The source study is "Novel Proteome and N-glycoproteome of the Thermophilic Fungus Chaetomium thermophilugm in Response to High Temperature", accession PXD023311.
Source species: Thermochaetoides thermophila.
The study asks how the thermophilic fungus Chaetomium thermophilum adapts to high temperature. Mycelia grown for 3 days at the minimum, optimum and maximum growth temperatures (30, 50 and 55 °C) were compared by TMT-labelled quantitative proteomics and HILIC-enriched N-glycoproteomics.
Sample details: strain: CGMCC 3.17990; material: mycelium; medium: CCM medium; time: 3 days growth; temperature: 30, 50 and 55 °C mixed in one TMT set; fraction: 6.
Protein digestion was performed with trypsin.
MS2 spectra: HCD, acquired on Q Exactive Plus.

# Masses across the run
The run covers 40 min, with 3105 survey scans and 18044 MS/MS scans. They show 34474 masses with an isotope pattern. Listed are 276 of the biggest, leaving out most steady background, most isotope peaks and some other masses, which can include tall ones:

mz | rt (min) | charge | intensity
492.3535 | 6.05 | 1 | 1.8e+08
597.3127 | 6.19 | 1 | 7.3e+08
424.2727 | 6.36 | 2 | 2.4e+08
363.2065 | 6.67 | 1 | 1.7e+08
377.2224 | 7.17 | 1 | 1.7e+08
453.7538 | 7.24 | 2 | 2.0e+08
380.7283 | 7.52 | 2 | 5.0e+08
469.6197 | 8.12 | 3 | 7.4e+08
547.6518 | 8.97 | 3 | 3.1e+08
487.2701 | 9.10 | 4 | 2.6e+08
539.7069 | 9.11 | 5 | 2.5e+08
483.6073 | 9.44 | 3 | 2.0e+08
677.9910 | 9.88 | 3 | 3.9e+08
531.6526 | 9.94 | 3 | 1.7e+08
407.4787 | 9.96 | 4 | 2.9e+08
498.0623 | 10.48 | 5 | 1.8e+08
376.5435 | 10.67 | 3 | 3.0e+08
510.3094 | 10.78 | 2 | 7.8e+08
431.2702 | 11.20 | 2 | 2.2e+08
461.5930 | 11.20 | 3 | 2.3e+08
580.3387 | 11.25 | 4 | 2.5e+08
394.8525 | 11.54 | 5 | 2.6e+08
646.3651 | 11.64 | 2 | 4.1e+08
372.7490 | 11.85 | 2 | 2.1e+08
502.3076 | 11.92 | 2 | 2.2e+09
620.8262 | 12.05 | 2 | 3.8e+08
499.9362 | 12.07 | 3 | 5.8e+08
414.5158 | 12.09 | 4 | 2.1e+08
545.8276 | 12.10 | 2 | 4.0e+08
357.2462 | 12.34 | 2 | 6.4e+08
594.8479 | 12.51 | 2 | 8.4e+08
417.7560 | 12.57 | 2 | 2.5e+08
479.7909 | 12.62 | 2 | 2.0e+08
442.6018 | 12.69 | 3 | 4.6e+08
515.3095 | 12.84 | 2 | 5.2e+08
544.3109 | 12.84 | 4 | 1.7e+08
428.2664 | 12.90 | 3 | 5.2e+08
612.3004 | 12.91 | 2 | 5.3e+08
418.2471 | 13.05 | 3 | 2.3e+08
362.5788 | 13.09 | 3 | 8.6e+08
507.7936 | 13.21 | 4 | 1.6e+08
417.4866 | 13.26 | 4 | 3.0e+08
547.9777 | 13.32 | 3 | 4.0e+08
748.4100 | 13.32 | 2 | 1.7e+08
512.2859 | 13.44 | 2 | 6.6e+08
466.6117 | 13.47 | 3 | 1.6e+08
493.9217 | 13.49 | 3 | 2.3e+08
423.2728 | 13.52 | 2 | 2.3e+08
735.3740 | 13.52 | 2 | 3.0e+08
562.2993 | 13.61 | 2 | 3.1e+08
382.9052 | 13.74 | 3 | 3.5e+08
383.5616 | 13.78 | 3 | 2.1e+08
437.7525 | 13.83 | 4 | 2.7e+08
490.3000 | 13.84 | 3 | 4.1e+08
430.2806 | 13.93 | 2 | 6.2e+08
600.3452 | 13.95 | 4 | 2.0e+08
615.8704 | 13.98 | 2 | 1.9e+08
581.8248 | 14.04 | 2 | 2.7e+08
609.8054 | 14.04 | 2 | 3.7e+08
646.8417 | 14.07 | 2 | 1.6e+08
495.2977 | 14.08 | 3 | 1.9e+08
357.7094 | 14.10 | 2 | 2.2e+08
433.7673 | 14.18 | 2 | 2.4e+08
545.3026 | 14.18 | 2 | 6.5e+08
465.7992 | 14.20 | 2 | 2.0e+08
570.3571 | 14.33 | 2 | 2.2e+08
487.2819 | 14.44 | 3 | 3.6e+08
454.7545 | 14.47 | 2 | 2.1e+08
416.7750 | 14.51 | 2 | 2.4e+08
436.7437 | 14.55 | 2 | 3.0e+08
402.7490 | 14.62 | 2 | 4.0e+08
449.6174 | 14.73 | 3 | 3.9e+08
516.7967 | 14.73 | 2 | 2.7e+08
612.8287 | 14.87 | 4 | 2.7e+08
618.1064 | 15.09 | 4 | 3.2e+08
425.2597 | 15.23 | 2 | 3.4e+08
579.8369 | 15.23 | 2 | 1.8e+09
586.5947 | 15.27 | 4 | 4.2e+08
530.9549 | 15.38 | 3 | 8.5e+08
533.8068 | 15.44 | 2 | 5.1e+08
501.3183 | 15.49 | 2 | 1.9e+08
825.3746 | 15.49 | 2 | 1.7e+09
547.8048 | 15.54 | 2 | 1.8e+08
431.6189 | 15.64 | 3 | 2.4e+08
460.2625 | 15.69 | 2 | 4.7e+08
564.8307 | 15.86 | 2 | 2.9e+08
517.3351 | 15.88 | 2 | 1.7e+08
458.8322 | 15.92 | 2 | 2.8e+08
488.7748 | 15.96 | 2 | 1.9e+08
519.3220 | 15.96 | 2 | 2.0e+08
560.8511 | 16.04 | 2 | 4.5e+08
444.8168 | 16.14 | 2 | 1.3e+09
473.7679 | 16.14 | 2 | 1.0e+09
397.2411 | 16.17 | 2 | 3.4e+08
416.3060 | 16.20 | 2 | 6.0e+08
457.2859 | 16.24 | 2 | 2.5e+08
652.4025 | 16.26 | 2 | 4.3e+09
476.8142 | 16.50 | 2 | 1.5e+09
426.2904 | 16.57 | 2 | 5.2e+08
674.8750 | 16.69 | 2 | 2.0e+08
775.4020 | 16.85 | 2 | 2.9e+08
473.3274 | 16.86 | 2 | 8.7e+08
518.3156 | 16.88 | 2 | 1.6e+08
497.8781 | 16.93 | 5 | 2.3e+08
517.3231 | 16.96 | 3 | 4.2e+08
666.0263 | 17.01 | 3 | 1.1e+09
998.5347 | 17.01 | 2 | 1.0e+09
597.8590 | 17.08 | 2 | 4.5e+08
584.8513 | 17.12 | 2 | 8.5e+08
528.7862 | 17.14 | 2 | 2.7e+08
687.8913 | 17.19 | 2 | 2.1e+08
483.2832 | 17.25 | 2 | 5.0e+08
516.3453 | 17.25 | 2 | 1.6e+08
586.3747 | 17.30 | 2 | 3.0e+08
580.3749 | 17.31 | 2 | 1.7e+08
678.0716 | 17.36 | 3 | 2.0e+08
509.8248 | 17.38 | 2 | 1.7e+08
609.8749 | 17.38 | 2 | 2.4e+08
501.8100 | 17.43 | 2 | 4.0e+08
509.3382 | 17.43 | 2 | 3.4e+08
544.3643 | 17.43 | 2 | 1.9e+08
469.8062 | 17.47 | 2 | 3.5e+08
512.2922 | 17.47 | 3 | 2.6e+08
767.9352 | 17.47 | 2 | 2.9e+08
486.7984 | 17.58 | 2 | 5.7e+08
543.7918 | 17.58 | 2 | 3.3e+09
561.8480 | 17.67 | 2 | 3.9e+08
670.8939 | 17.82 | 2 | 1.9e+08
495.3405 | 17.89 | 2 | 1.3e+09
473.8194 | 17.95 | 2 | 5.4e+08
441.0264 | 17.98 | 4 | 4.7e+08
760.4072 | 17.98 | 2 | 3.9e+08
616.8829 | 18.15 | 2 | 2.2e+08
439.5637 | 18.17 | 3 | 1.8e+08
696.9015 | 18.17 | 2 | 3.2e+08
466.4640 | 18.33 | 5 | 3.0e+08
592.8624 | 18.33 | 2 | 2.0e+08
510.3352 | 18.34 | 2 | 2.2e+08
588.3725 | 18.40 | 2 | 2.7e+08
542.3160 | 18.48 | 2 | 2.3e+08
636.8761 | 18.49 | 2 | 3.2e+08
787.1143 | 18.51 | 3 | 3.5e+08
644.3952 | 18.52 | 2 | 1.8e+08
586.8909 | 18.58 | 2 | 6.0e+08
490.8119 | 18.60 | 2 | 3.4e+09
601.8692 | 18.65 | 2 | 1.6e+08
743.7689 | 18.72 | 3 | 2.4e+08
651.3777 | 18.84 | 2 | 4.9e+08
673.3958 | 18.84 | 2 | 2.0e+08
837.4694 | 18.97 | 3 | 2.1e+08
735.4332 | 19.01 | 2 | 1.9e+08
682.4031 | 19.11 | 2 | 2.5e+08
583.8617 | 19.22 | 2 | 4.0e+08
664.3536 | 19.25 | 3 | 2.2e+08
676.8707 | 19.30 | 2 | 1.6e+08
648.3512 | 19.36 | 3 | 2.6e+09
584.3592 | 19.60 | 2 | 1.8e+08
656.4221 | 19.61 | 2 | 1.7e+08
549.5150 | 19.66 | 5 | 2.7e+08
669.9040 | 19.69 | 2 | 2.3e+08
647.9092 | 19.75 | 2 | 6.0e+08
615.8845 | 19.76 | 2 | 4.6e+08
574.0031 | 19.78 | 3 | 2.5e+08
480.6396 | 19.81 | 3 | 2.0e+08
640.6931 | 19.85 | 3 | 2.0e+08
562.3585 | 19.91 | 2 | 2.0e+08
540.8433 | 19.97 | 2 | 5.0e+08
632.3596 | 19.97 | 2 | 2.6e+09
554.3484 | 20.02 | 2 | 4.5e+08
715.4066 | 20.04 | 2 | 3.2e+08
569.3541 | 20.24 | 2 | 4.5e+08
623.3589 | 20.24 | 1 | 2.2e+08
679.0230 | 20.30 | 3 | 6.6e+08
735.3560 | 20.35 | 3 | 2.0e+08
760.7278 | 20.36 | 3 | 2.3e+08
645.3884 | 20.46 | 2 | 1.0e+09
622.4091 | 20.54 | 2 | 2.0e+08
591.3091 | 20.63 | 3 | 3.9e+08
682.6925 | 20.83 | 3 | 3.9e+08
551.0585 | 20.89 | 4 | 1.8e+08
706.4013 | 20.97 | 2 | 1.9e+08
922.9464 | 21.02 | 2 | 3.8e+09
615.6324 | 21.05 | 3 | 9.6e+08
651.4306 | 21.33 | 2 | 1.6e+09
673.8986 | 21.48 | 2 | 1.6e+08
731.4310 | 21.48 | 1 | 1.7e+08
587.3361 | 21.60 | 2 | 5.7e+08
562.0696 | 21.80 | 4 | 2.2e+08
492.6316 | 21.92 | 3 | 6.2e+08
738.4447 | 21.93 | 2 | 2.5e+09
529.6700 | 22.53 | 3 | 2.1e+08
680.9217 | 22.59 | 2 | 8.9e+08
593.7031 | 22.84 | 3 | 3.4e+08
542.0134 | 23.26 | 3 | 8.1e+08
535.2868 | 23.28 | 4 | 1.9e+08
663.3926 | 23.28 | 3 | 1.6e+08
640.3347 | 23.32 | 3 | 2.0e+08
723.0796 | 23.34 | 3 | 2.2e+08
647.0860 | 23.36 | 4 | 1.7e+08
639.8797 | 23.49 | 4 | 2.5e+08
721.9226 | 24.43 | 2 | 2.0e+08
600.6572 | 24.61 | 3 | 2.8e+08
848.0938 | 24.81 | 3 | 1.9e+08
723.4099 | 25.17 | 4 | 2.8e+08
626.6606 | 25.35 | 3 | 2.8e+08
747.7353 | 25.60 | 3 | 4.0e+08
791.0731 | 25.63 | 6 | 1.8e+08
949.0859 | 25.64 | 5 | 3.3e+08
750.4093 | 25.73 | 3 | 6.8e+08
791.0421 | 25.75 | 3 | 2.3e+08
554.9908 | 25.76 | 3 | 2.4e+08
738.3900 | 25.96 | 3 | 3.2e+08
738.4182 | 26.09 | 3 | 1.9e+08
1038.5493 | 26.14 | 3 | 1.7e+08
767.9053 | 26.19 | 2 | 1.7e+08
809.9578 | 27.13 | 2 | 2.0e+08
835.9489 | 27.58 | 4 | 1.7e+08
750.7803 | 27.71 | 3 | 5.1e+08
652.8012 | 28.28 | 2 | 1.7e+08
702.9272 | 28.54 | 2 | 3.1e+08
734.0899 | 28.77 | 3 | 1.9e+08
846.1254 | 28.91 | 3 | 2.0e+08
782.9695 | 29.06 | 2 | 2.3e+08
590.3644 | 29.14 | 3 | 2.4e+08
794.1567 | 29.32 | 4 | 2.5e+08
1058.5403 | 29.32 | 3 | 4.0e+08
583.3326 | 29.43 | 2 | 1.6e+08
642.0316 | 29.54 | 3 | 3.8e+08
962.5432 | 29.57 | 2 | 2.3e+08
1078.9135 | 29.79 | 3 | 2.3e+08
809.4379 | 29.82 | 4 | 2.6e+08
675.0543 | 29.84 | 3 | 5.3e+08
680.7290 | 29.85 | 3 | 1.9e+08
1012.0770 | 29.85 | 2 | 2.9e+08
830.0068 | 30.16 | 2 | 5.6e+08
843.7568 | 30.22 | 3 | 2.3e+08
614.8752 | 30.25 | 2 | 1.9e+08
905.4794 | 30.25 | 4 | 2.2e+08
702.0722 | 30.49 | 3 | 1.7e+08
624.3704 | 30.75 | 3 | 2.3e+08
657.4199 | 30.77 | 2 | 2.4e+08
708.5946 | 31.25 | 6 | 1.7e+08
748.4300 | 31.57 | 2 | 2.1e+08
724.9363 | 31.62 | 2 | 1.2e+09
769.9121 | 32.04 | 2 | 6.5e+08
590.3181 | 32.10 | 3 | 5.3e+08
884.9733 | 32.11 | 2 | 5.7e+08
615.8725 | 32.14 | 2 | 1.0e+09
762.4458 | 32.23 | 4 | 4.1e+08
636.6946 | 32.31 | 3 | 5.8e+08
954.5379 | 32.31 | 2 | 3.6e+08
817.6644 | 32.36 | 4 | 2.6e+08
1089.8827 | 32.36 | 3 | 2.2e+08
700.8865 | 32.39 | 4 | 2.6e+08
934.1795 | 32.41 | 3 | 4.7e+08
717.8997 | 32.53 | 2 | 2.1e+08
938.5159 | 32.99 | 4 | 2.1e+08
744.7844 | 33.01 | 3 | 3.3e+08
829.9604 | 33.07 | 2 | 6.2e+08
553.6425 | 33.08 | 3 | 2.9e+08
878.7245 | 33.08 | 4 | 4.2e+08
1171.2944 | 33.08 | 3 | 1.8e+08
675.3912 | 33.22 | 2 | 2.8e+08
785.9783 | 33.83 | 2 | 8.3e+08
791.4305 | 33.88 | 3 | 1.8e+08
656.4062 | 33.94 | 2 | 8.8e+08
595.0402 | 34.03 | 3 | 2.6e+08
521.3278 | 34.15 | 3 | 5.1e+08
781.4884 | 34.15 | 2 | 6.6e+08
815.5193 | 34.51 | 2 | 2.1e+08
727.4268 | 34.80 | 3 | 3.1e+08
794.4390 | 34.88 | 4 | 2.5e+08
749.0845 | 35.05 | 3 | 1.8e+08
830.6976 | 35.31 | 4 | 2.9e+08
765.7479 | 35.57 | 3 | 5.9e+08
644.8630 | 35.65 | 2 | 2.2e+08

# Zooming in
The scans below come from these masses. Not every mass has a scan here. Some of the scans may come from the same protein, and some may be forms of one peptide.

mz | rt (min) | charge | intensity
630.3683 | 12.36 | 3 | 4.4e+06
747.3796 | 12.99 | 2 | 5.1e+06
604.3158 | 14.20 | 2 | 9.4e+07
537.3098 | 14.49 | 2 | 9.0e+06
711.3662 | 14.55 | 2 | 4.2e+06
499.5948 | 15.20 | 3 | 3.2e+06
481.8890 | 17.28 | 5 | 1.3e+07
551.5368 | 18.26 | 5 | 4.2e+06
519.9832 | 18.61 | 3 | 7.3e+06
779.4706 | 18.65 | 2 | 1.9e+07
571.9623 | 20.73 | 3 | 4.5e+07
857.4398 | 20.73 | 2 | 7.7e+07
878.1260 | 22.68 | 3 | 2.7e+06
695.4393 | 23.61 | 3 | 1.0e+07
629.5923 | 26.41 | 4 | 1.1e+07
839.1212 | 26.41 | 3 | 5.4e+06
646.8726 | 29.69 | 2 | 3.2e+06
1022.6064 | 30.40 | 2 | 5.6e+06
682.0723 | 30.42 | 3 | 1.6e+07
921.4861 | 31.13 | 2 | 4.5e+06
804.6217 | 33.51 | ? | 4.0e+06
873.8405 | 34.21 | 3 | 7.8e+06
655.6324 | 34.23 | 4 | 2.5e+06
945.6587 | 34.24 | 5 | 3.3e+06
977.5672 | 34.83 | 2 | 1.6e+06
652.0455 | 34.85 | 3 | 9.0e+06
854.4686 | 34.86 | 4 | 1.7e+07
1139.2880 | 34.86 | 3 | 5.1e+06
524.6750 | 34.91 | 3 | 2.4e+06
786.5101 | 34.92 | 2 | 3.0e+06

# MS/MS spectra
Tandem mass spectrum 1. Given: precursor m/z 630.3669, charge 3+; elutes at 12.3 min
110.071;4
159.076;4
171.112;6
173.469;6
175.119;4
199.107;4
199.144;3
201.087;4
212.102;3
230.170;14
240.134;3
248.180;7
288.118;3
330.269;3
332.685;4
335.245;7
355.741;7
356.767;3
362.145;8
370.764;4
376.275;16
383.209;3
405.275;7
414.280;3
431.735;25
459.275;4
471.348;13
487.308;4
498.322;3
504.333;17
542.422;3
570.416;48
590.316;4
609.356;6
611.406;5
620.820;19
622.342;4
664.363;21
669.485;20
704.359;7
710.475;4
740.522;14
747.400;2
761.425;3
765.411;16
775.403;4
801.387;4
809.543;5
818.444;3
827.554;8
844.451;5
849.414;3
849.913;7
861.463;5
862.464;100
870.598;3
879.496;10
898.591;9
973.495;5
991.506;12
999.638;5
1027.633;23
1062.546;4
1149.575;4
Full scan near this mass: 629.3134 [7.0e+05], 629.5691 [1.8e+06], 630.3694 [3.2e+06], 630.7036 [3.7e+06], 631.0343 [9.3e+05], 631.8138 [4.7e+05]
Best match: K(tmt)LVVASAEPTC(cam)QK(tmt)
Match confidence: fairly confident
Other contenders: n/a
Labelled peaks: 862.464 y5, 570.416 b3, 431.735 y5++, 1027.633 b8, 664.363 y3, 669.485 b4, 504.333 y2, 765.411 y4, 376.275 y1, 230.170 cleaved tag, 740.522 b5, 471.348 b2, 991.506 y6, 898.591 b7, 827.554 b6, 405.275 b6-H2O++, 335.245 b4++, 171.112 int VA, 809.543 b6-H2O, 844.451 y5-H2O, 999.638 a8, 973.495 y6-H2O, 1149.575 y8, 159.076 int AS, 332.685 y3++, 199.107 int PT, 487.308 y2-NH3, 201.087 int AE, 1062.546 y7, 370.764 b5++, 330.269 a1, 542.422 a3, 870.598 a7, 288.118 int SAE, 199.144 int VV, 414.280 b6++, 383.209 y4++, 747.400 y4-H2O

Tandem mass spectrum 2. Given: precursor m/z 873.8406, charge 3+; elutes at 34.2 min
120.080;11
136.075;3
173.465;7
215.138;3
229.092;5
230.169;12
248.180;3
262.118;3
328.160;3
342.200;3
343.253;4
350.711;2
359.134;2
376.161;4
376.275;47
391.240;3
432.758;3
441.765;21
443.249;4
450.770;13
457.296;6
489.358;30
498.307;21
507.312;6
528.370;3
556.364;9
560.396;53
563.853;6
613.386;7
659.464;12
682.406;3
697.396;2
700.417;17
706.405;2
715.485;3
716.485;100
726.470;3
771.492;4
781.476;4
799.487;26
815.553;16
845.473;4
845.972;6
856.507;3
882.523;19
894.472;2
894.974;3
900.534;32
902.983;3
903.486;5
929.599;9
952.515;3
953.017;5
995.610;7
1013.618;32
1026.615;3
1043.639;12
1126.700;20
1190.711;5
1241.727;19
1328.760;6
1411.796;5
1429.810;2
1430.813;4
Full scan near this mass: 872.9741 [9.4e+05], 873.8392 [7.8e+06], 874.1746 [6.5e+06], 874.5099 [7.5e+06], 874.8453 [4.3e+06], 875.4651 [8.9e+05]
Best match: (tmt)-LNVGSVTLLDSTFNNVGVAIK(tmt)
Match confidence: confident
Other contenders: n/a
Labelled peaks: 716.485 y5, 560.396 y3, 376.275 y1, 1013.618 b8, 900.534 b7, 489.358 y2, 799.487 b6, 1126.700 b9, 1241.727 b10, 882.523 b7-H2O, 700.417 b5, 815.553 y6, 659.464 y4, 230.169 cleaved tag, 1043.639 y8, 120.080 F immonium, 556.364 b3, 929.599 y7, 613.386 b4, 995.610 b8-H2O, 457.296 b2, 1328.760 b11, 1411.796 b12-H2O, 1190.711 y9, 229.092 int NN, 343.253 b1, 376.161 int FNN, 781.476 b6-H2O, 443.249 int TLLD, 1430.813 b12 isotope, 771.492 a6, 342.200 int LLD, 1026.615 y8-NH3, 528.370 a3, 215.138 int TL, 682.406 b5-H2O, 262.118 int FN, 328.160 int NNV, 1429.810 b12

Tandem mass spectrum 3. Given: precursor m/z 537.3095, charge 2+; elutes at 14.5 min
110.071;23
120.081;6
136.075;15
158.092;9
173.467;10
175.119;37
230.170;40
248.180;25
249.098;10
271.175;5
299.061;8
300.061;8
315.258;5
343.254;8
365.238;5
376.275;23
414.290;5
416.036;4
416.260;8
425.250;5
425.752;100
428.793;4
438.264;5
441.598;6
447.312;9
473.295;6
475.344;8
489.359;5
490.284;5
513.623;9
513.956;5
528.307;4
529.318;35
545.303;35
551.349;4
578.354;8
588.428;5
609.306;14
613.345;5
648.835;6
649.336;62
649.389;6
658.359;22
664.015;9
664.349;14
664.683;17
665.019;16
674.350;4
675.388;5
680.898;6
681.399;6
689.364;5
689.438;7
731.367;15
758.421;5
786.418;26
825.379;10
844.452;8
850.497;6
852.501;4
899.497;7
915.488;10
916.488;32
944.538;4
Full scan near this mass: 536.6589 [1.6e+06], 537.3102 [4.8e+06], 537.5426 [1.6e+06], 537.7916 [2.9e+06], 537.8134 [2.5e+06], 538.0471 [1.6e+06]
Best match: (tmt)-LADEQLR
Match confidence: confident
Other contenders: n/a
Labelled peaks: 230.170 cleaved tag, 175.119 y1, 545.303 y4, 529.318 b3, 786.418 b5, 658.359 b4, 731.367 y6, 158.092 y1-NH3, 343.254 b1, 416.260 y3, 899.497 b6, 758.421 a5, 414.290 b2, 315.258 a1, 271.175 y2-NH3, 528.307 precursor-H2O++

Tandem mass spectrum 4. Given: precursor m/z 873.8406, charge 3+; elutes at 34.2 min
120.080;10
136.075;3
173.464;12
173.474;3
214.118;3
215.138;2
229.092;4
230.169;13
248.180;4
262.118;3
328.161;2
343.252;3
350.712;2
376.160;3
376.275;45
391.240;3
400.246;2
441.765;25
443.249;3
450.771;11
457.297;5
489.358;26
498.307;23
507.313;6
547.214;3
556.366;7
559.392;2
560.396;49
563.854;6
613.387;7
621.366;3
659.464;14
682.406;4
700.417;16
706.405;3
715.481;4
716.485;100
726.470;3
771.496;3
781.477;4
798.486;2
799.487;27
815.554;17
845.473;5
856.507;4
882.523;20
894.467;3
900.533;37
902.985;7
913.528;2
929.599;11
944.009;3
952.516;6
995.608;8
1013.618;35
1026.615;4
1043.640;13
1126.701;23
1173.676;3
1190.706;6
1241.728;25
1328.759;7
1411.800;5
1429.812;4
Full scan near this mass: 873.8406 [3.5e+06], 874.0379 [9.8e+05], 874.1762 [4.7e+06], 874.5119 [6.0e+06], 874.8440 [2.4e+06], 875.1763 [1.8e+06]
The same precursor as scan 2 and at about the same time. The peaks in common include that scan's y2, y3, y4, y5, y6, y7, y8 and y9.
Best match: (tmt)-LNVGSVTLLDSTFNNVGVAIK(tmt)
Match confidence: confident
Other contenders: n/a
Labelled peaks: 716.485 y5, 560.396 y3, 376.275 y1, 900.533 b7, 1013.618 b8, 799.487 b6, 489.358 y2, 1241.728 b10, 1126.701 b9, 882.523 b7-H2O, 815.554 y6, 700.417 b5, 659.464 y4, 230.169 cleaved tag, 1043.640 y8, 929.599 y7, 120.080 F immonium, 995.608 b8-H2O, 613.387 b4, 1328.759 b11, 556.366 b3, 1190.706 y9, 1411.800 b12-H2O, 457.297 b2, 682.406 b5-H2O, 1429.812 b12, 229.092 int NN, 1026.615 y8-NH3, 781.477 b6-H2O, 771.496 a6, 443.249 int TLLD, 343.252 b1, 214.118 int NV, 262.118 int FN, 376.160 int FNN, 1173.676 y9-NH3, 215.138 int TL, 328.161 int NNV

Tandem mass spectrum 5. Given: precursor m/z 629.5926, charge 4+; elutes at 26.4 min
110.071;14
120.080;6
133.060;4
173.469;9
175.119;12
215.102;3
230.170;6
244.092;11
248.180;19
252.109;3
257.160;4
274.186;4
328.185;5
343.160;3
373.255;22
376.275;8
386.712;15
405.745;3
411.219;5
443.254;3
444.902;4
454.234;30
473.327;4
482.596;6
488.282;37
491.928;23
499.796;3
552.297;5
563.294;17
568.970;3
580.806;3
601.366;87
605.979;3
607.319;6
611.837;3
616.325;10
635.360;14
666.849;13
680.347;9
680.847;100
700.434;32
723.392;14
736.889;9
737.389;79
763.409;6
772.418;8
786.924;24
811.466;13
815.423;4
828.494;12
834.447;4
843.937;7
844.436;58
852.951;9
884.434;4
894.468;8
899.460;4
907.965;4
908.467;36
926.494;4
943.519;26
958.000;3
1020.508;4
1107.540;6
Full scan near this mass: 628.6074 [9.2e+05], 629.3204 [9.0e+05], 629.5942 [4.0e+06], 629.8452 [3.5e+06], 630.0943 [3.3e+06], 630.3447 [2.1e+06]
Best match: (tmt)-YIEHILVATHSGEAGVGEVFR picked at isotope +2
Match confidence: fairly confident
Other contenders: n/a
Labelled peaks: 386.712 b4++, 635.360 b3, 110.071 H immonium, 175.119 y1, 772.418 b4, 607.319 y5, 120.080 F immonium, 1107.540 y11, 230.170 cleaved tag, 763.409 y7, 1020.508 y10, 834.447 y8, 443.254 b5++, 499.796 b6++

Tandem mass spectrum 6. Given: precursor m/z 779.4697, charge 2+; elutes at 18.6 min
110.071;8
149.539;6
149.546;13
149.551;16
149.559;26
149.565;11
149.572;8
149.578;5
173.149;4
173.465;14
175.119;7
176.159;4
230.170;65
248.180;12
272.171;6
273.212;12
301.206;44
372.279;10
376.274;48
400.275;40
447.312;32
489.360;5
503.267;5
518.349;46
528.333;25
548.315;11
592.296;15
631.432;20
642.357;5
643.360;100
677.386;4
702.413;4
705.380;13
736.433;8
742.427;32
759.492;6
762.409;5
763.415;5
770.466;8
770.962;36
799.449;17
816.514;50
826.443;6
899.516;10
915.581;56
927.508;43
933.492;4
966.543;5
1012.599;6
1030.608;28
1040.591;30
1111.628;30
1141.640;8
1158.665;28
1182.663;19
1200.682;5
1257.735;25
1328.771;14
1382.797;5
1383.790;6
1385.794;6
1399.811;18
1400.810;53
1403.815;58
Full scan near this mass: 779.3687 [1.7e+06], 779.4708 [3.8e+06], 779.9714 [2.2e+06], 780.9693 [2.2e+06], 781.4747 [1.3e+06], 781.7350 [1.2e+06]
Best match: (tmt)-AVQDVGQIAAK(tmt)
Match confidence: confident
Other contenders: n/a
Labelled peaks: 643.360 b4, 230.170 cleaved tag, 915.581 y7, 816.514 y6, 376.274 y1, 518.349 y3, 301.206 b1, 927.508 b7, 400.275 b2, 770.962 precursor-NH3++, 447.312 y2, 742.427 b5, 1111.628 b9, 1040.591 b8, 1030.608 y8, 1158.665 y9, 528.333 b3, 1257.735 y10, 631.432 y4, 1182.663 b10, 799.449 b6, 273.212 a1, 372.279 a2, 899.516 a7, 1141.640 y9-NH3, 770.466 precursor-H2O++, 759.492 y5, 1012.599 y8-H2O

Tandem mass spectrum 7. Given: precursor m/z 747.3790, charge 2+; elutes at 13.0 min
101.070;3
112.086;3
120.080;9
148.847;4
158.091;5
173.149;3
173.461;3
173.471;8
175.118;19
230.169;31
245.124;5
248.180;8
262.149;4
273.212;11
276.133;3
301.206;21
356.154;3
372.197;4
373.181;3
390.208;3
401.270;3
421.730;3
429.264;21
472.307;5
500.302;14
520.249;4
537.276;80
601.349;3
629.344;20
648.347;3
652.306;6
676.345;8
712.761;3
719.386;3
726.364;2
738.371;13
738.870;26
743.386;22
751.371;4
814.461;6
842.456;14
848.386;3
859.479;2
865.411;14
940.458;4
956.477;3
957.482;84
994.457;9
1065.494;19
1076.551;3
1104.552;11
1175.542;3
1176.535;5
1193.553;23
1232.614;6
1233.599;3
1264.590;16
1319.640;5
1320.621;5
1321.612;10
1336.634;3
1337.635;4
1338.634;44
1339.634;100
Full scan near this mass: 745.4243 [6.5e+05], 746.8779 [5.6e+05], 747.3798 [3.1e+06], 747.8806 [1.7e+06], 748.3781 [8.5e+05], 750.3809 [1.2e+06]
Best match: (tmt)-AQAENVDFQSR
Match confidence: confident
Other contenders: n/a
Labelled peaks: 957.482 b7, 537.276 y4, 230.169 cleaved tag, 738.870 precursor-NH3++, 1193.553 y10, 743.386 b5, 301.206 b1, 429.264 b2, 629.344 b4, 1065.494 y9, 175.118 y1, 865.411 y7, 842.456 b6, 500.302 b3, 738.371 precursor-H2O++, 273.212 a1, 1104.552 b8, 120.080 F immonium, 994.457 y8, 1232.614 b9, 652.306 y5, 814.461 a6, 1176.535 y10-NH3, 245.124 y2-NH3, 472.307 a3, 158.091 y1-NH3, 1319.640 b10, 262.149 y2, 940.458 b7-NH3, 520.249 y4-NH3, 372.197 y3-H2O, 751.371 y6, 401.270 a2, 276.133 int FQ, 848.386 y7-NH3, 390.208 y3, 373.181 y3-NH3, 1175.542 y10-H2O, 601.349 a4, 101.070 Q immonium, 1076.551 a8, 112.086 R-NH3 immonium, 726.364 b5-NH3

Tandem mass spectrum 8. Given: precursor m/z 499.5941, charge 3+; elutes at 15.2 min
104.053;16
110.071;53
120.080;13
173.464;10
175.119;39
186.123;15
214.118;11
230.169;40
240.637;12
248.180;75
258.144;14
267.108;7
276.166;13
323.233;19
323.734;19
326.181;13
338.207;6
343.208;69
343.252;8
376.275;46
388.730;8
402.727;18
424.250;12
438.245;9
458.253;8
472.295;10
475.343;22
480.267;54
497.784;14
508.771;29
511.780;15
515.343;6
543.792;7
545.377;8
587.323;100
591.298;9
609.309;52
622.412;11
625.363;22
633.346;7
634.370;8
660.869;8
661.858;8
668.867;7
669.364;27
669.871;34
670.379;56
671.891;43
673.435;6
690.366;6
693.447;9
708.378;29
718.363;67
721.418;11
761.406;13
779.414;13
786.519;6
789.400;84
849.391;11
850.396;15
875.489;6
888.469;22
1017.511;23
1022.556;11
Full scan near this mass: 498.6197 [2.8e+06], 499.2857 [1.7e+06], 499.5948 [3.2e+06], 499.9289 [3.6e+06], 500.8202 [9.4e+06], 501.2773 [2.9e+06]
Best match: (tmt)-LEDMAVEHPAR
Match confidence: confident
Other contenders: n/a
Labelled peaks: 587.323 b3, 789.400 b5, 343.208 y3, 718.363 b4, 480.267 y4, 110.071 H immonium, 609.309 y5, 230.169 cleaved tag, 175.119 y1, 708.378 y6, 1017.511 b7, 888.469 b6, 104.053 M immonium, 779.414 y7, 761.406 y7-H2O, 326.181 y3-NH3, 240.637 y4++, 472.295 b2, 591.298 y5-H2O, 343.252 b1, 267.108 int EH, 690.366 y6-H2O

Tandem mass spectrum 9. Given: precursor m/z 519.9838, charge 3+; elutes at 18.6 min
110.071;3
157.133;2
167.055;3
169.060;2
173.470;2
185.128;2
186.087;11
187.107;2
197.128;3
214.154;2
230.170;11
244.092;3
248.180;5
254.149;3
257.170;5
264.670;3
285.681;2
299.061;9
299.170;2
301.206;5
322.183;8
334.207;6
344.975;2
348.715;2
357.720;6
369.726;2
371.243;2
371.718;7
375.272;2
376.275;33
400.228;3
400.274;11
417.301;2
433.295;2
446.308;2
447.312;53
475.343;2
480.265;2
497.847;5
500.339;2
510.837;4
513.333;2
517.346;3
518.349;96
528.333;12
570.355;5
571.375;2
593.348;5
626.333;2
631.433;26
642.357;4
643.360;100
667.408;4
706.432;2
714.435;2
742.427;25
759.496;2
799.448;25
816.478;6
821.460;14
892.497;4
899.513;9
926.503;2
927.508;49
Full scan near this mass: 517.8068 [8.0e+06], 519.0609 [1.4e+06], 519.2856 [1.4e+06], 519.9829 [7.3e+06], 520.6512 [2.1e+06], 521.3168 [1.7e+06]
The same neutral mass as scan 6, at another charge and at about the same time. Recurring here: that scan's b5, b6, b7, y1, y2, y3, y4 and y5.
Best match: (tmt)-AVQDVGQIAAK(tmt)
Match confidence: confident
Other contenders: n/a
Labelled peaks: 643.360 b4, 518.349 y3, 447.312 y2, 927.508 b7, 376.275 y1, 631.433 y4, 742.427 b5, 799.448 b6, 528.333 b3, 230.170 cleaved tag, 400.274 b2, 186.087 int GQ, 899.513 a7, 301.206 b1, 244.092 int QD, 714.435 a5, 500.339 a3, 157.133 int IA-CO, 185.128 int IA, 759.496 y5, 626.333 b4-NH3, 299.170 int GQI

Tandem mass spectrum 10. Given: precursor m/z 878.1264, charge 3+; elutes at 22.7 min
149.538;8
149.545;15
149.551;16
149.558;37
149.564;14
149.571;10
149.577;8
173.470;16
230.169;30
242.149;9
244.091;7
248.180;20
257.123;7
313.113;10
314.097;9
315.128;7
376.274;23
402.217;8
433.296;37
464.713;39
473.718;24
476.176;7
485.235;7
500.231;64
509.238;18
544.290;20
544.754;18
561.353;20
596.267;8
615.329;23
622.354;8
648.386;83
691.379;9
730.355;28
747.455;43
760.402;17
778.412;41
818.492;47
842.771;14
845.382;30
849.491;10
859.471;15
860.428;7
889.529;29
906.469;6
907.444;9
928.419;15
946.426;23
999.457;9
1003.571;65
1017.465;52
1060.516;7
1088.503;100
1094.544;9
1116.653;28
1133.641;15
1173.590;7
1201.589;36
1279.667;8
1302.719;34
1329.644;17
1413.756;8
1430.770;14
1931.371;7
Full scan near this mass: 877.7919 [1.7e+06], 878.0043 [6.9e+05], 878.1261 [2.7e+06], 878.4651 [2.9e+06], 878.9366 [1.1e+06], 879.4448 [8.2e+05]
Best match: (tmt)-GDAAADDTAALQN(deam)AINAAVSQGK(tmt) picked at isotope +1
Match confidence: fairly confident
Other contenders: n/a
Labelled peaks: 1088.503 b10, 648.386 y4, 1003.571 y8, 1017.465 b9, 818.492 y6, 747.455 y5, 433.296 y2, 1201.589 b11, 1302.719 y11, 230.169 cleaved tag, 845.382 b7, 889.529 y7, 730.355 b6, 1116.653 y9, 946.426 b8, 615.329 b5, 376.274 y1, 561.353 y3, 544.290 b4, 1329.644 b12, 928.419 b8-H2O, 1430.770 y12, 242.149 int LQ, 999.457 b9-H2O, 402.217 b2, 1413.756 y12-NH3, 315.128 int QN(deam)A, 257.123 int NAA, 244.091 int QN(deam), 1173.590 a11

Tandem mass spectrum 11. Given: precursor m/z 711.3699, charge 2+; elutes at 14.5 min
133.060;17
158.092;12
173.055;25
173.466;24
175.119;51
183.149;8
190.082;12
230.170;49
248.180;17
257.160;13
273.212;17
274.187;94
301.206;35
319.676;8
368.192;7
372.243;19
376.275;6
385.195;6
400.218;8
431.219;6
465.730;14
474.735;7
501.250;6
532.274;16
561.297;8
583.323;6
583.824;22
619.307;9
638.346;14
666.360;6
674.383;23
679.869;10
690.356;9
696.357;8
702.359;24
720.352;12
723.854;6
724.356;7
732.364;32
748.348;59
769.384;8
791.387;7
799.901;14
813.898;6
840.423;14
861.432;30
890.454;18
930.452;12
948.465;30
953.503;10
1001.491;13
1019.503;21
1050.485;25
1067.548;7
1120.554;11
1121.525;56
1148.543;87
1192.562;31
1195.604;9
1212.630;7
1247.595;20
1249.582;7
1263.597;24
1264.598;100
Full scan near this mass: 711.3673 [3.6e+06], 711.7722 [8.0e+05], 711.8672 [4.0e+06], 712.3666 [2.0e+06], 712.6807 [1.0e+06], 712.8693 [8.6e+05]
Best match: (tmt)-AAC(cam)SELSAEVR
Match confidence: fairly confident
Other contenders: n/a
Labelled peaks: 274.187 y2, 1148.543 b9, 748.348 b5, 1121.525 y10, 175.119 y1, 230.170 cleaved tag, 301.206 b1, 948.465 b7, 861.432 b6, 1050.485 y9, 702.359 precursor-H2O++, 674.383 y6, 1019.503 b8, 372.243 b2, 890.454 y8, 273.212 a1, 532.274 b3, 1001.491 b8-H2O, 257.160 y2-NH3, 158.092 y1-NH3, 930.452 b7-H2O, 720.352 a5, 1120.554 a9, 619.307 b4, 561.297 y5

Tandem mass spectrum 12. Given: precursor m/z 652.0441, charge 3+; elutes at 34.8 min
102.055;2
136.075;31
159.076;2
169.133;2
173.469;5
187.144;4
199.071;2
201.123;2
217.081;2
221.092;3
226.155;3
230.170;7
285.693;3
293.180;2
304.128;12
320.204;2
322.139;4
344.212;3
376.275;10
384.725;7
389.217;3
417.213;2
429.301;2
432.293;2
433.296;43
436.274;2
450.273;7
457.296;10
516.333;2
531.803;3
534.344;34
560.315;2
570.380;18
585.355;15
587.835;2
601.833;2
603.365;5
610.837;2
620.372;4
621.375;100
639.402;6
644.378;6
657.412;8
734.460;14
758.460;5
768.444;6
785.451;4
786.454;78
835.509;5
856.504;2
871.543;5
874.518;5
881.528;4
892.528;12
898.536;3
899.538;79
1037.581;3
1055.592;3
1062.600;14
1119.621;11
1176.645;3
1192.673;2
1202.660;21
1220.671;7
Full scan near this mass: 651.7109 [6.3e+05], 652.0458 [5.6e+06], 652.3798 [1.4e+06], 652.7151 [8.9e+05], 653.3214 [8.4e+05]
Best match: (tmt)-NIISEIYGTISTGK(tmt)
Match confidence: confident
Other contenders: n/a
Labelled peaks: 621.375 y4, 899.538 b6, 786.454 b5, 433.296 y2, 534.344 y3, 136.075 Y immonium, 1202.660 b9-H2O, 570.380 b3, 1062.600 b7, 734.460 y5, 304.128 int YGT-H2O, 892.528 y7, 1119.621 b8, 376.275 y1, 457.296 b2, 657.412 b4, 1220.671 b9, 230.170 cleaved tag, 768.444 b5-H2O, 639.402 b4-H2O, 874.518 y7-H2O, 871.543 a6, 835.509 y6, 758.460 a5, 603.365 y4-H2O, 881.528 b6-H2O, 322.139 int YGT, 1055.592 y8, 1037.581 y8-H2O, 221.092 int YG, 344.212 b1, 159.076 int GT, 102.055 E immonium, 201.123 int IS, 217.081 int SE, 516.333 y3-H2O, 429.301 a2, 199.071 int SE-H2O, 1192.673 a9

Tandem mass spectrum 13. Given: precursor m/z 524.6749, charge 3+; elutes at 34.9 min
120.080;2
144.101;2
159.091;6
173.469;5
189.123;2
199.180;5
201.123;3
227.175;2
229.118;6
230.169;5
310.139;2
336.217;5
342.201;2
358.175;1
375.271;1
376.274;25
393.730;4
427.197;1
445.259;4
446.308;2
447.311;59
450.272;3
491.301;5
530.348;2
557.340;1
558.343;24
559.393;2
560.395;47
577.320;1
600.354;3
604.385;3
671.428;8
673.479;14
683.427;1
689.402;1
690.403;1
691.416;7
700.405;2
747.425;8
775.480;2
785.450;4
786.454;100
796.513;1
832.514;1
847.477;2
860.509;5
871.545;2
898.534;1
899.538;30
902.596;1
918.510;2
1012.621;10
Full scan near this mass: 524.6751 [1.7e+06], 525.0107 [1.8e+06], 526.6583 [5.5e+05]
Best match: (tmt)-GASLIDILIAK(tmt)
Match confidence: confident
Other contenders: n/a
Labelled peaks: 786.454 b6, 447.311 y2, 560.395 y3, 899.538 b7, 376.274 y1, 558.343 b4, 673.479 y4, 1012.621 b8, 671.428 b5, 229.118 int ID, 230.169 cleaved tag, 199.180 int LI-CO, 445.259 b3, 201.123 int SL, 530.348 a4, 227.175 int LI, 342.201 int LID, 871.545 a7

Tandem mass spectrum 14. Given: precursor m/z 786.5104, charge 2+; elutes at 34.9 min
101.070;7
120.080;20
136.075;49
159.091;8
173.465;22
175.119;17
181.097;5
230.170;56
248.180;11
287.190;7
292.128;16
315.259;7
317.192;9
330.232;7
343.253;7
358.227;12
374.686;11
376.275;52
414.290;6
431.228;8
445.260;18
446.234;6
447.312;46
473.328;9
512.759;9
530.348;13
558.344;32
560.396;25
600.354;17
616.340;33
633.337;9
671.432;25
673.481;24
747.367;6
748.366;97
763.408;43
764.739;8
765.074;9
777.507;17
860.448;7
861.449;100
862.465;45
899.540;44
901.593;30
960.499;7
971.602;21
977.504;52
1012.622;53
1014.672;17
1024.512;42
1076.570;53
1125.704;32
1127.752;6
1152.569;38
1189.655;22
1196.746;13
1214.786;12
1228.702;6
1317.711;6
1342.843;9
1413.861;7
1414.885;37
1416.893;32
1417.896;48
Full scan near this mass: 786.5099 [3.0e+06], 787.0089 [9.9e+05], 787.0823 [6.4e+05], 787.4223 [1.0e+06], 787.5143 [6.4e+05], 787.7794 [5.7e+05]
The same neutral mass as scan 13, at another charge and at about the same time. The peaks in common include that scan's b4, b5, b7, b8, y1, y2, y3 and y4.
Best match: (tmt)-GASLIDILIAK(tmt)
Match confidence: confident
Other contenders: n/a
Labelled peaks: 230.170 cleaved tag, 1012.622 b8, 376.275 y1, 447.312 y2, 899.540 b7, 558.344 b4, 1125.704 b9, 901.593 y6, 671.432 b5, 560.396 y3, 673.481 y4, 445.260 b3, 777.507 precursor-H2O++, 1014.672 y7, 530.348 a4, 1196.746 b10, 1214.786 y9, 358.227 b2, 287.190 b1, 330.232 a2, 1127.752 y8

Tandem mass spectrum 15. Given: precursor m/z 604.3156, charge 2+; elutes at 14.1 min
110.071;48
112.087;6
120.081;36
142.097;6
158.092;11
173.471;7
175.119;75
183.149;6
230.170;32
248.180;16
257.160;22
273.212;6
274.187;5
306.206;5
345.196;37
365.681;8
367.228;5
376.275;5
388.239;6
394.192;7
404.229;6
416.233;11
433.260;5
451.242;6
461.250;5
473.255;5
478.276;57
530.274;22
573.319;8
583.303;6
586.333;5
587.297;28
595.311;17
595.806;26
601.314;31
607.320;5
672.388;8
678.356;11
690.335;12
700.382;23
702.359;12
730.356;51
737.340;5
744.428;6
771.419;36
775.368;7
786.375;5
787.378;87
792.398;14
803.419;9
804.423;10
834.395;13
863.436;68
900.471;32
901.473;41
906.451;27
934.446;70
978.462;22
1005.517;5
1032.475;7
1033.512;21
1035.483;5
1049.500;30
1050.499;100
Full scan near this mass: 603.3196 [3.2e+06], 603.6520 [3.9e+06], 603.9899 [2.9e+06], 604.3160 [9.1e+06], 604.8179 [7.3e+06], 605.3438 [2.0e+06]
Best match: (tmt)-DANAEGFVR
Match confidence: confident
Other contenders: n/a
Labelled peaks: 787.378 b6, 175.119 y1, 934.446 b7, 863.436 y8, 478.276 y4, 730.356 b5, 345.196 b1, 120.081 F immonium, 230.170 cleaved tag, 601.314 b4, 906.451 a7, 595.806 precursor-NH3++, 530.274 b3, 257.160 y2-NH3, 1033.512 b8, 595.311 precursor-H2O++, 792.398 y7, 702.359 a5, 158.092 y1-NH3, 416.233 b2, 678.356 y6, 573.319 a4, 775.368 y7-NH3, 583.303 b4-H2O, 388.239 a2, 404.229 y3-NH3, 112.087 R-NH3 immonium, 1005.517 a8, 274.187 y2, 461.250 y4-NH3, 607.320 y5

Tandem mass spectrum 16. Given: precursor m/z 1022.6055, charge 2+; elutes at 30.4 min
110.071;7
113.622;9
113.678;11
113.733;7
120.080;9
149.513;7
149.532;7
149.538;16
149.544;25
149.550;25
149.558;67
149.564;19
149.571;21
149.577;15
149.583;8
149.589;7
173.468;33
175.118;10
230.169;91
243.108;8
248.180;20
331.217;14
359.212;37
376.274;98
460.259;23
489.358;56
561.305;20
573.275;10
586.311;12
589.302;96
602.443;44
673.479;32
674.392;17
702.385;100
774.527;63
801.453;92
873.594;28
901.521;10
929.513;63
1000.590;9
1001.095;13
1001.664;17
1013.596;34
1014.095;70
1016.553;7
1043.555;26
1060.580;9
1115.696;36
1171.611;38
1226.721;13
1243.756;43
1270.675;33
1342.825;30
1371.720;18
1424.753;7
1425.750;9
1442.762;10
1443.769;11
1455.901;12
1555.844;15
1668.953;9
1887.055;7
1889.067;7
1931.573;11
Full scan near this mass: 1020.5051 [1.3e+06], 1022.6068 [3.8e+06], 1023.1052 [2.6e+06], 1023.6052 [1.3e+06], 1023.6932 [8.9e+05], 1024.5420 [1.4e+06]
Best match: (tmt)-ETEIVQNQVTALLK(tmt)
Match confidence: confident
Other contenders: n/a
Labelled peaks: 702.385 b4, 376.274 y1, 589.302 b3, 801.453 b5, 230.169 cleaved tag, 1014.095 precursor-NH3++, 774.527 y5, 929.513 b6, 489.358 y2, 602.443 y3, 1243.756 y9, 1171.611 b8, 359.212 b1, 1115.696 y8, 1013.596 precursor-H2O++, 1270.675 b9, 673.479 y4, 1342.825 y10, 873.594 y6, 1043.555 b7, 460.259 b2, 561.305 a3, 1371.720 b10, 674.392 a4, 1555.844 b12, 331.217 a1, 1226.721 y9-NH3, 1455.901 y11, 1443.769 b11 isotope, 901.521 a6, 1442.762 b11, 1425.750 b11-NH3, 243.108 int QN, 1424.753 b11-H2O

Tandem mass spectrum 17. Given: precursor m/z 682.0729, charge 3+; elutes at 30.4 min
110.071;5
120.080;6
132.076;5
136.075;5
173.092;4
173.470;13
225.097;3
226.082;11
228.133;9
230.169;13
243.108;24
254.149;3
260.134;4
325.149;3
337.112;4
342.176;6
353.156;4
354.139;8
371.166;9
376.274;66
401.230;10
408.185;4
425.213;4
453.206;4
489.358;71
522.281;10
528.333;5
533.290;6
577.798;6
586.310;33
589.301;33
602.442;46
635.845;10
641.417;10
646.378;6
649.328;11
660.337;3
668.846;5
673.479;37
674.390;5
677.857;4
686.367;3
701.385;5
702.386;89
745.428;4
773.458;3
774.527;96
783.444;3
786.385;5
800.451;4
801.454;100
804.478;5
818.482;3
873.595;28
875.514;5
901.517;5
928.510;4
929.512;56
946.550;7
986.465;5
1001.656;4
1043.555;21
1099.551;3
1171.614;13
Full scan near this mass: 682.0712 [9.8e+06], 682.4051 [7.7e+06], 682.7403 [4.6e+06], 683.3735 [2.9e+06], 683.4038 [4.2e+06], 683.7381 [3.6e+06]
Same neutral mass as scan 16, in a different charge state and at about the same time. The peaks in common include that scan's b7, b8, y1, y2, y3, y4, y5 and y6.
Best match: (tmt)-ETEIVQNQVTALLK(tmt)
Match confidence: confident
Other contenders: n/a
Labelled peaks: 801.454 b5, 774.527 y5, 702.386 b4, 489.358 y2, 376.274 y1, 929.512 b6, 602.442 y3, 673.479 y4, 589.301 b3, 873.595 y6, 243.108 int QN, 1043.555 b7, 1171.614 b8, 230.169 cleaved tag, 228.133 int VQ, 371.166 int QNQ, 342.176 int VQN, 674.390 a4, 901.517 a6, 173.092 int TA, 1001.656 y7, 773.458 a5, 783.444 b5-H2O

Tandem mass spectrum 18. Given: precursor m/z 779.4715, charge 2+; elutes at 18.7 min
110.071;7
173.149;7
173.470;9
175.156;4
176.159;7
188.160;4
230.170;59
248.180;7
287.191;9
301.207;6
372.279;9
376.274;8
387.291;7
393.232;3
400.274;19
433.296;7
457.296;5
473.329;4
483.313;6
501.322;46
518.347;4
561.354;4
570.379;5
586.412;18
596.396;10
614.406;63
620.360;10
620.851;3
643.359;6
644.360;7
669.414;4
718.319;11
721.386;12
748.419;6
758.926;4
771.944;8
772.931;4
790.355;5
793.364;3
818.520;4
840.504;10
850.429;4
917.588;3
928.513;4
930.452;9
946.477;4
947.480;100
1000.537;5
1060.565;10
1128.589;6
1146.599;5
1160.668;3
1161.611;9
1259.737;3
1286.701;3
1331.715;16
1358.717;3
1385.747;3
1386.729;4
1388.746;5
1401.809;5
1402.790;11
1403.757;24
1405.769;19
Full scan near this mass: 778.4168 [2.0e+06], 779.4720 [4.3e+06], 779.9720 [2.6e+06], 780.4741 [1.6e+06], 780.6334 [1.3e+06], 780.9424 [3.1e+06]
The same neutral mass as scan 9, at another charge and at about the same time. The peaks in common include scan 9's b1, b2, b4, y1 and y3.
Best match: (tmt)-AVQDVGQIAAK(tmt)
Match confidence: fairly confident
Other contenders: n/a
Labelled peaks: 614.406 y4-NH3, 230.170 cleaved tag, 501.322 y3-NH3, 400.274 b2, 620.360 y10-H2O++, 372.279 a2, 376.274 y1, 643.359 b4, 301.207 b1, 518.347 y3, 620.851 y10-NH3++

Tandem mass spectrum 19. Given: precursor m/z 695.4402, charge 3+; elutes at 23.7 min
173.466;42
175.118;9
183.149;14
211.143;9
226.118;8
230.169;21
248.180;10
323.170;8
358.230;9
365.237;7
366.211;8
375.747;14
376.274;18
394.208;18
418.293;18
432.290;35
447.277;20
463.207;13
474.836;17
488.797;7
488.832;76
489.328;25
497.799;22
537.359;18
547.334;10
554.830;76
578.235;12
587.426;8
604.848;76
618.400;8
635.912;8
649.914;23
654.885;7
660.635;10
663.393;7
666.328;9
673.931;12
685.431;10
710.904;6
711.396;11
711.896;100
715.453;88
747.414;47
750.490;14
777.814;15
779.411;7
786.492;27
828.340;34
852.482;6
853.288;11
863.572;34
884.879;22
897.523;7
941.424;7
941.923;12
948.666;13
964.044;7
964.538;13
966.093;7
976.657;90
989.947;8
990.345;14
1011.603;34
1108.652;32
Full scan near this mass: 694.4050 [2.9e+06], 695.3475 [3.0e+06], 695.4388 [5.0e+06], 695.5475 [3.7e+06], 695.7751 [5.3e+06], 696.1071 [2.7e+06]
Best match: (tmt)-K(tmt)YLLPPQAPELK(tmt)
Match confidence: confident
Other contenders: n/a
Labelled peaks: 976.657 b4, 715.453 y4, 554.830 y8++, 488.832 b4++, 432.290 b3++, 1011.603 y7, 863.572 b3, 1108.652 y8, 786.492 y5, 649.914 b7++, 230.169 cleaved tag, 537.359 b5++, 394.208 int PPQA, 376.274 y1, 183.149 int LP-CO, 375.747 b2++, 750.490 b2, 948.666 a4, 685.431 b8++, 211.143 int LP, 358.230 y4++, 587.426 b1, 618.400 y3, 226.118 int PQ, 323.170 int PPQ, 897.523 y6-NH3

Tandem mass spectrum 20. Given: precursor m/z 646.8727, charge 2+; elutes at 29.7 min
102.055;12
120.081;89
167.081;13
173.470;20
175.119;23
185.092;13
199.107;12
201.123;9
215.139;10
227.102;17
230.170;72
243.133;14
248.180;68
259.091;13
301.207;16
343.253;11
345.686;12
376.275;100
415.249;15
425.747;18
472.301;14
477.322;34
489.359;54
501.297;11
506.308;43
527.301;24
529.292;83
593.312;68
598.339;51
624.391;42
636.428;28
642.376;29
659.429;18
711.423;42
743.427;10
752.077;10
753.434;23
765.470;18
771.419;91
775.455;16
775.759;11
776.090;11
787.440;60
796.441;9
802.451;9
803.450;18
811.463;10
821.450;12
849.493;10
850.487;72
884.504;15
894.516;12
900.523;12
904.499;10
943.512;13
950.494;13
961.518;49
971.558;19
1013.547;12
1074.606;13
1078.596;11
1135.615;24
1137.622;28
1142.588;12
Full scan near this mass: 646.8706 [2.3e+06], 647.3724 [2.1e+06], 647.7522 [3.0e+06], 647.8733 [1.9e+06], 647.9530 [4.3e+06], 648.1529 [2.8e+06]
Best match: (tmt)-LEISDLAFR
Match confidence: confident
Other contenders: n/a
Labelled peaks: 120.081 F immonium, 230.170 cleaved tag, 787.440 b5, 506.308 y4, 175.119 y1, 971.558 b7, 472.301 b2, 950.494 y8, 900.523 b6, 102.055 E immonium, 821.450 y7, 343.253 b1
Likely interfering peptide: (tmt)-ANNLEIEEVETDVK(tmt)NPSEEFLK(tmt) (5+), giving 376.275 y1, 415.249 b2, 489.359 y2, 529.292 b3, 636.428 y3, 642.376 b4, 765.470 y4, 771.419 b5, 884.504 b6, 894.516 y5, 1013.547 b7, 1078.596 y7, 1142.588 b8

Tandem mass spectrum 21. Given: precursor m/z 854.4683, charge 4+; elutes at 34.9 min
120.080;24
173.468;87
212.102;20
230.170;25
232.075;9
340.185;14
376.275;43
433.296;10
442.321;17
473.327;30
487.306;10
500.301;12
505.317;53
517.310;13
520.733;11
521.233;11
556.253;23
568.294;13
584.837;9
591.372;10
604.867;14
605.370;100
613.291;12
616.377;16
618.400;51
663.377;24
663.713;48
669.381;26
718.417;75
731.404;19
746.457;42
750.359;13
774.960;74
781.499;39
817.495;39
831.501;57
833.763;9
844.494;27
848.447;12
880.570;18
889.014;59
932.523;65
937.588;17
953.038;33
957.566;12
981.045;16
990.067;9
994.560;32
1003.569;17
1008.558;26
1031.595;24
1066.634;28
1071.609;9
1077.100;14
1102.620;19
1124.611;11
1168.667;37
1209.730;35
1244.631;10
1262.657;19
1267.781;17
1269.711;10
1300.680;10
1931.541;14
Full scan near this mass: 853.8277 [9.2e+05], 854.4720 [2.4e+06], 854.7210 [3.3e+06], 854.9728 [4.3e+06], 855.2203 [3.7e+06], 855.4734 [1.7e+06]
Best match: (tmt)-K(tmt)NPNSPIPELLDQTFC(cam)AVDAQLEK(tmt)
Match confidence: confident
Other contenders: n/a
Labelled peaks: 605.370 b7++, 718.417 b9++, 774.960 b10++, 932.523 y6, 889.014 b12++, 831.501 b11++, 505.317 y2, 618.400 y3, 376.275 y1, 746.457 y4, 817.495 y5, 781.499 b3-NH3, 1209.730 b7, 953.038 b13++, 994.560 b14-H2O++, 230.170 cleaved tag, 1031.595 y7, 120.080 F immonium, 212.102 int NP, 1262.657 y9, 1102.620 y8, 1003.569 b14++, 340.185 int IPE, 1077.100 b15++, 568.294 int PELLD, 500.301 b5++, 487.306 y2-H2O, 232.075 int C(cam)A

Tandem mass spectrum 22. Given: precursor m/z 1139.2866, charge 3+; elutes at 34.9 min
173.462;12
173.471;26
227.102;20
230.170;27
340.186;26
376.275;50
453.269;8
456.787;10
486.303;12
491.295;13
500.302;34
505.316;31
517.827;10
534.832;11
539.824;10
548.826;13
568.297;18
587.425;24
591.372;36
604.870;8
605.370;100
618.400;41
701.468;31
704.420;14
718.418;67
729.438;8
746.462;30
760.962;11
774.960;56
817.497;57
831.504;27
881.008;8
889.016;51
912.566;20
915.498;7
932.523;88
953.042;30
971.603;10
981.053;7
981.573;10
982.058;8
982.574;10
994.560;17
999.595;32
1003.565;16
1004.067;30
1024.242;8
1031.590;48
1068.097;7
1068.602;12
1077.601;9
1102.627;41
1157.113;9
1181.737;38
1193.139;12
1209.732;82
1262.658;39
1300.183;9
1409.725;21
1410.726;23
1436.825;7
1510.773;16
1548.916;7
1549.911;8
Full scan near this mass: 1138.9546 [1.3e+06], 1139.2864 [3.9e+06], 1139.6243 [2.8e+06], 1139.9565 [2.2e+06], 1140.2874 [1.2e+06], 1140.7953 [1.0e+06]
Best match: (tmt)-K(tmt)NPNSPIPELLDQTFC(cam)AVDAQLEK(tmt) picked at isotope +1
Match confidence: confident
Other contenders: n/a
Labelled peaks: 605.370 b7++, 932.523 y6, 1209.732 b7, 718.418 b9++, 817.497 y5, 774.960 b10++, 889.016 b12++, 376.275 y1, 1031.590 y7, 1102.627 y8, 618.400 y3, 1262.658 y9, 1181.737 a7, 500.302 b5++, 999.595 b5, 701.468 b2, 505.316 y2, 953.042 b13++, 746.462 y4, 1004.067 b14++ isotope, 230.170 cleaved tag, 831.504 b11++, 340.186 int IPE, 587.425 b1, 1410.726 y10 isotope, 1409.725 y10, 912.566 b4, 227.102 int PE, 568.297 int PELLD, 994.560 b14-H2O++, 1510.773 y11, 1003.565 b14++, 491.295 b5-H2O++, 548.826 b6++, 1068.602 b15-H2O++ isotope, 456.787 b4++, 982.574 b5-NH3, 971.603 a5, 539.824 b6-H2O++, 1157.113 b16++, 453.269 int IPEL, 1549.911 b10 isotope, 729.438 y4-NH3, 1548.916 b10, 915.498 y6-NH3, 1068.097 b15-H2O++

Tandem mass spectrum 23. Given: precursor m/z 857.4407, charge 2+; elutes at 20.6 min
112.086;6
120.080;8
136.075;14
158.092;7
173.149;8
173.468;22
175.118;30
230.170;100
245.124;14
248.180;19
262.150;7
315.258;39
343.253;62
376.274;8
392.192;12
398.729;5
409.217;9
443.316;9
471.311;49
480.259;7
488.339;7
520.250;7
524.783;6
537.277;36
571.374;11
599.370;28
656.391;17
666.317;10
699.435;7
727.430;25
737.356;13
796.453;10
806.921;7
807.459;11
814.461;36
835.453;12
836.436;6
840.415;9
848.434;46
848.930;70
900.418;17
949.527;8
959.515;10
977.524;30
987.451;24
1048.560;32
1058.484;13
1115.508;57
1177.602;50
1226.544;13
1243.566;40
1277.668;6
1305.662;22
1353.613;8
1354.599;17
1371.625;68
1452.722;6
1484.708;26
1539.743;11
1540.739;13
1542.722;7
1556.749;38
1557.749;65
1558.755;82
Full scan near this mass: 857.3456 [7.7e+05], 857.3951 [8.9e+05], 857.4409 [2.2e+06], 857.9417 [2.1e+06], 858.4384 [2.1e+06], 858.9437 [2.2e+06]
Best match: (tmt)-LQQGASYAEQFSR
Match confidence: confident
Other contenders: n/a
Labelled peaks: 230.170 cleaved tag, 848.930 precursor-NH3++, 1371.625 y12, 343.253 b1, 1115.508 y10, 1177.602 b9, 471.311 b2, 848.434 precursor-H2O++, 1243.566 y11, 315.258 a1, 537.277 y4, 814.461 b6, 1048.560 b8, 977.524 b7, 175.118 y1, 599.370 b3, 727.430 b5, 987.451 y8, 1305.662 b10, 1354.599 y12-NH3, 900.418 y7, 656.391 b4, 245.124 y2-NH3, 136.075 Y immonium, 737.356 y6, 1058.484 y9, 1226.544 y11-NH3, 392.192 y3-NH3, 571.374 a3, 796.453 b6-H2O, 666.317 y5, 959.515 b7-H2O, 443.316 a2, 409.217 y3, 949.527 a7, 120.080 F immonium, 1353.613 y12-H2O, 699.435 a5, 158.092 y1-NH3, 262.150 y2, 520.250 y4-NH3, 1452.722 b11, 1277.668 a10, 112.086 R-NH3 immonium

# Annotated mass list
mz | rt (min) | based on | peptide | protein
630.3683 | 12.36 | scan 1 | K(tmt)LVVASAEPTC(cam)QK(tmt) | Bys1 family protein (G0S763)
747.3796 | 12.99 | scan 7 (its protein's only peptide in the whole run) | (tmt)-AQAENVDFQSR | 64 kDa mitochondrial NADH dehydrogenase-like protein (G0S494) (rests on one peptide)
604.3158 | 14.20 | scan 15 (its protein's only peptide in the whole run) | (tmt)-DANAEGFVR | Peptide hydrolase (G0S799) (rests on one peptide)
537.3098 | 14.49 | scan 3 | (tmt)-LADEQLR | MOZ protein represents a chromatin-associated acetyltransferase (G0S6W1)
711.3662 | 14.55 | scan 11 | (tmt)-AAC(cam)SELSAEVR | MOZ protein represents a chromatin-associated acetyltransferase (G0S6W1)
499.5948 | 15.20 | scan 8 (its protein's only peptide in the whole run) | (tmt)-LEDMAVEHPAR | Serine/threonine-protein kinase BUR1 (G0S7H0) (rests on one peptide)
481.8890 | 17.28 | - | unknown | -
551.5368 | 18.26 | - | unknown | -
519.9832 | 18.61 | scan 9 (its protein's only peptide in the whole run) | (tmt)-AVQDVGQIAAK(tmt) | COP9 signalosome complex subunit 5 (G0S6V1) (rests on one peptide)
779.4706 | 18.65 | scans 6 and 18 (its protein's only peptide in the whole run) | (tmt)-AVQDVGQIAAK(tmt) | COP9 signalosome complex subunit 5 (G0S6V1) (rests on one peptide)
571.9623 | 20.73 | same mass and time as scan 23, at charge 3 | (tmt)-LQQGASYAEQFSR | Bys1 family protein (G0S763)
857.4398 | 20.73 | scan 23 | (tmt)-LQQGASYAEQFSR | Bys1 family protein (G0S763)
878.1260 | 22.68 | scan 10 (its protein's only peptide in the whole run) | (tmt)-GDAAADDTAALQN(deam)AINAAVSQGK(tmt) picked at isotope +1 | Exo-beta-1,3-glucanase-like protein (G0SAQ5) (rests on one peptide)
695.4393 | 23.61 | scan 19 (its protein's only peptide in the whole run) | (tmt)-K(tmt)YLLPPQAPELK(tmt) | FCP1 homology domain-containing protein (G0SCE0) (rests on one peptide)
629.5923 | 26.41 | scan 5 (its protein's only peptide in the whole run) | (tmt)-YIEHILVATHSGEAGVGEVFR picked at isotope +2 | Putative clathrin binding protein (G0SF49) (rests on one peptide)
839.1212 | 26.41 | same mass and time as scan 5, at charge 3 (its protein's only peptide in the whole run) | (tmt)-YIEHILVATHSGEAGVGEVFR picked at isotope +2 | Putative clathrin binding protein (G0SF49) (rests on one peptide)
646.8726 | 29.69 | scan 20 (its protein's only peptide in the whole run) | (tmt)-LEISDLAFR | Guanylate kinase-like domain-containing protein (G0SFN8) (rests on one peptide)
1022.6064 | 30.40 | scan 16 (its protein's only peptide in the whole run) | (tmt)-ETEIVQNQVTALLK(tmt) | Putative clathrin binding protein (G0SF49) (rests on one peptide)
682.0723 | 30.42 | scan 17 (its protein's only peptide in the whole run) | (tmt)-ETEIVQNQVTALLK(tmt) | Putative clathrin binding protein (G0SF49) (rests on one peptide)
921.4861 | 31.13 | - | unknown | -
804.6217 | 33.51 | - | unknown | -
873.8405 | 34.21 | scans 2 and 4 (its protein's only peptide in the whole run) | (tmt)-LNVGSVTLLDSTFNNVGVAIK(tmt) | Exo-beta-1,3-glucanase-like protein (G0SAQ5) (rests on one peptide)
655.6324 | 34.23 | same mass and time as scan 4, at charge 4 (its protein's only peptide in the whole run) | (tmt)-LNVGSVTLLDSTFNNVGVAIK(tmt) | Exo-beta-1,3-glucanase-like protein (G0SAQ5) (rests on one peptide)
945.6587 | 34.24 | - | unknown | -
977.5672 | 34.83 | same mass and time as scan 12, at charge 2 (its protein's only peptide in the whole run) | (tmt)-NIISEIYGTISTGK(tmt) | CTHT_0021480 (rests on one peptide)
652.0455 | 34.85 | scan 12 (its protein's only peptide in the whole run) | (tmt)-NIISEIYGTISTGK(tmt) | CTHT_0021480 (rests on one peptide)
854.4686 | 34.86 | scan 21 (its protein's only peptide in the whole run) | (tmt)-K(tmt)NPNSPIPELLDQTFC(cam)AVDAQLEK(tmt) | Phosphatase 2C-like protein (G0S6L3) (rests on one peptide)
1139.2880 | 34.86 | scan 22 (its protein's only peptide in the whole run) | (tmt)-K(tmt)NPNSPIPELLDQTFC(cam)AVDAQLEK(tmt) picked at isotope +1 | Phosphatase 2C-like protein (G0S6L3) (rests on one peptide)
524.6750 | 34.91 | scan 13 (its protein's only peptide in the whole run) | (tmt)-GASLIDILIAK(tmt) | GLE1 (rests on one peptide)
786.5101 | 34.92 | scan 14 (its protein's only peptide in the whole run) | (tmt)-GASLIDILIAK(tmt) | GLE1 (rests on one peptide)

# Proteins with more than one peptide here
- Scans 1 and 23: 2 peptides of Bys1 family protein (CTHT_0027570, G0S763, Chaetomium thermophilum). These scans cover residues 48-60 and 113-125 of its 155 residues.
- Scans 2, 4 and 10: 2 peptides of Exo-beta-1,3-glucanase-like protein (CTHT_0043120, G0SAQ5, Chaetomium thermophilum). These scans cover residues 207-227 and 334-356 of its 700 residues.
- Scans 3 and 11: 2 peptides of MOZ protein represents a chromatin-associated acetyltransferase (CTHT_0027070, G0S6W1, Chaetomium thermophilum). These scans cover residues 286-296 and 301-307 of its 453 residues.
- Scans 5, 16 and 17: 2 peptides of Putative clathrin binding protein (CTHT_0060800, G0SF49, Chaetomium thermophilum). These scans cover residues 24-44 and 144-157 of its 644 residues.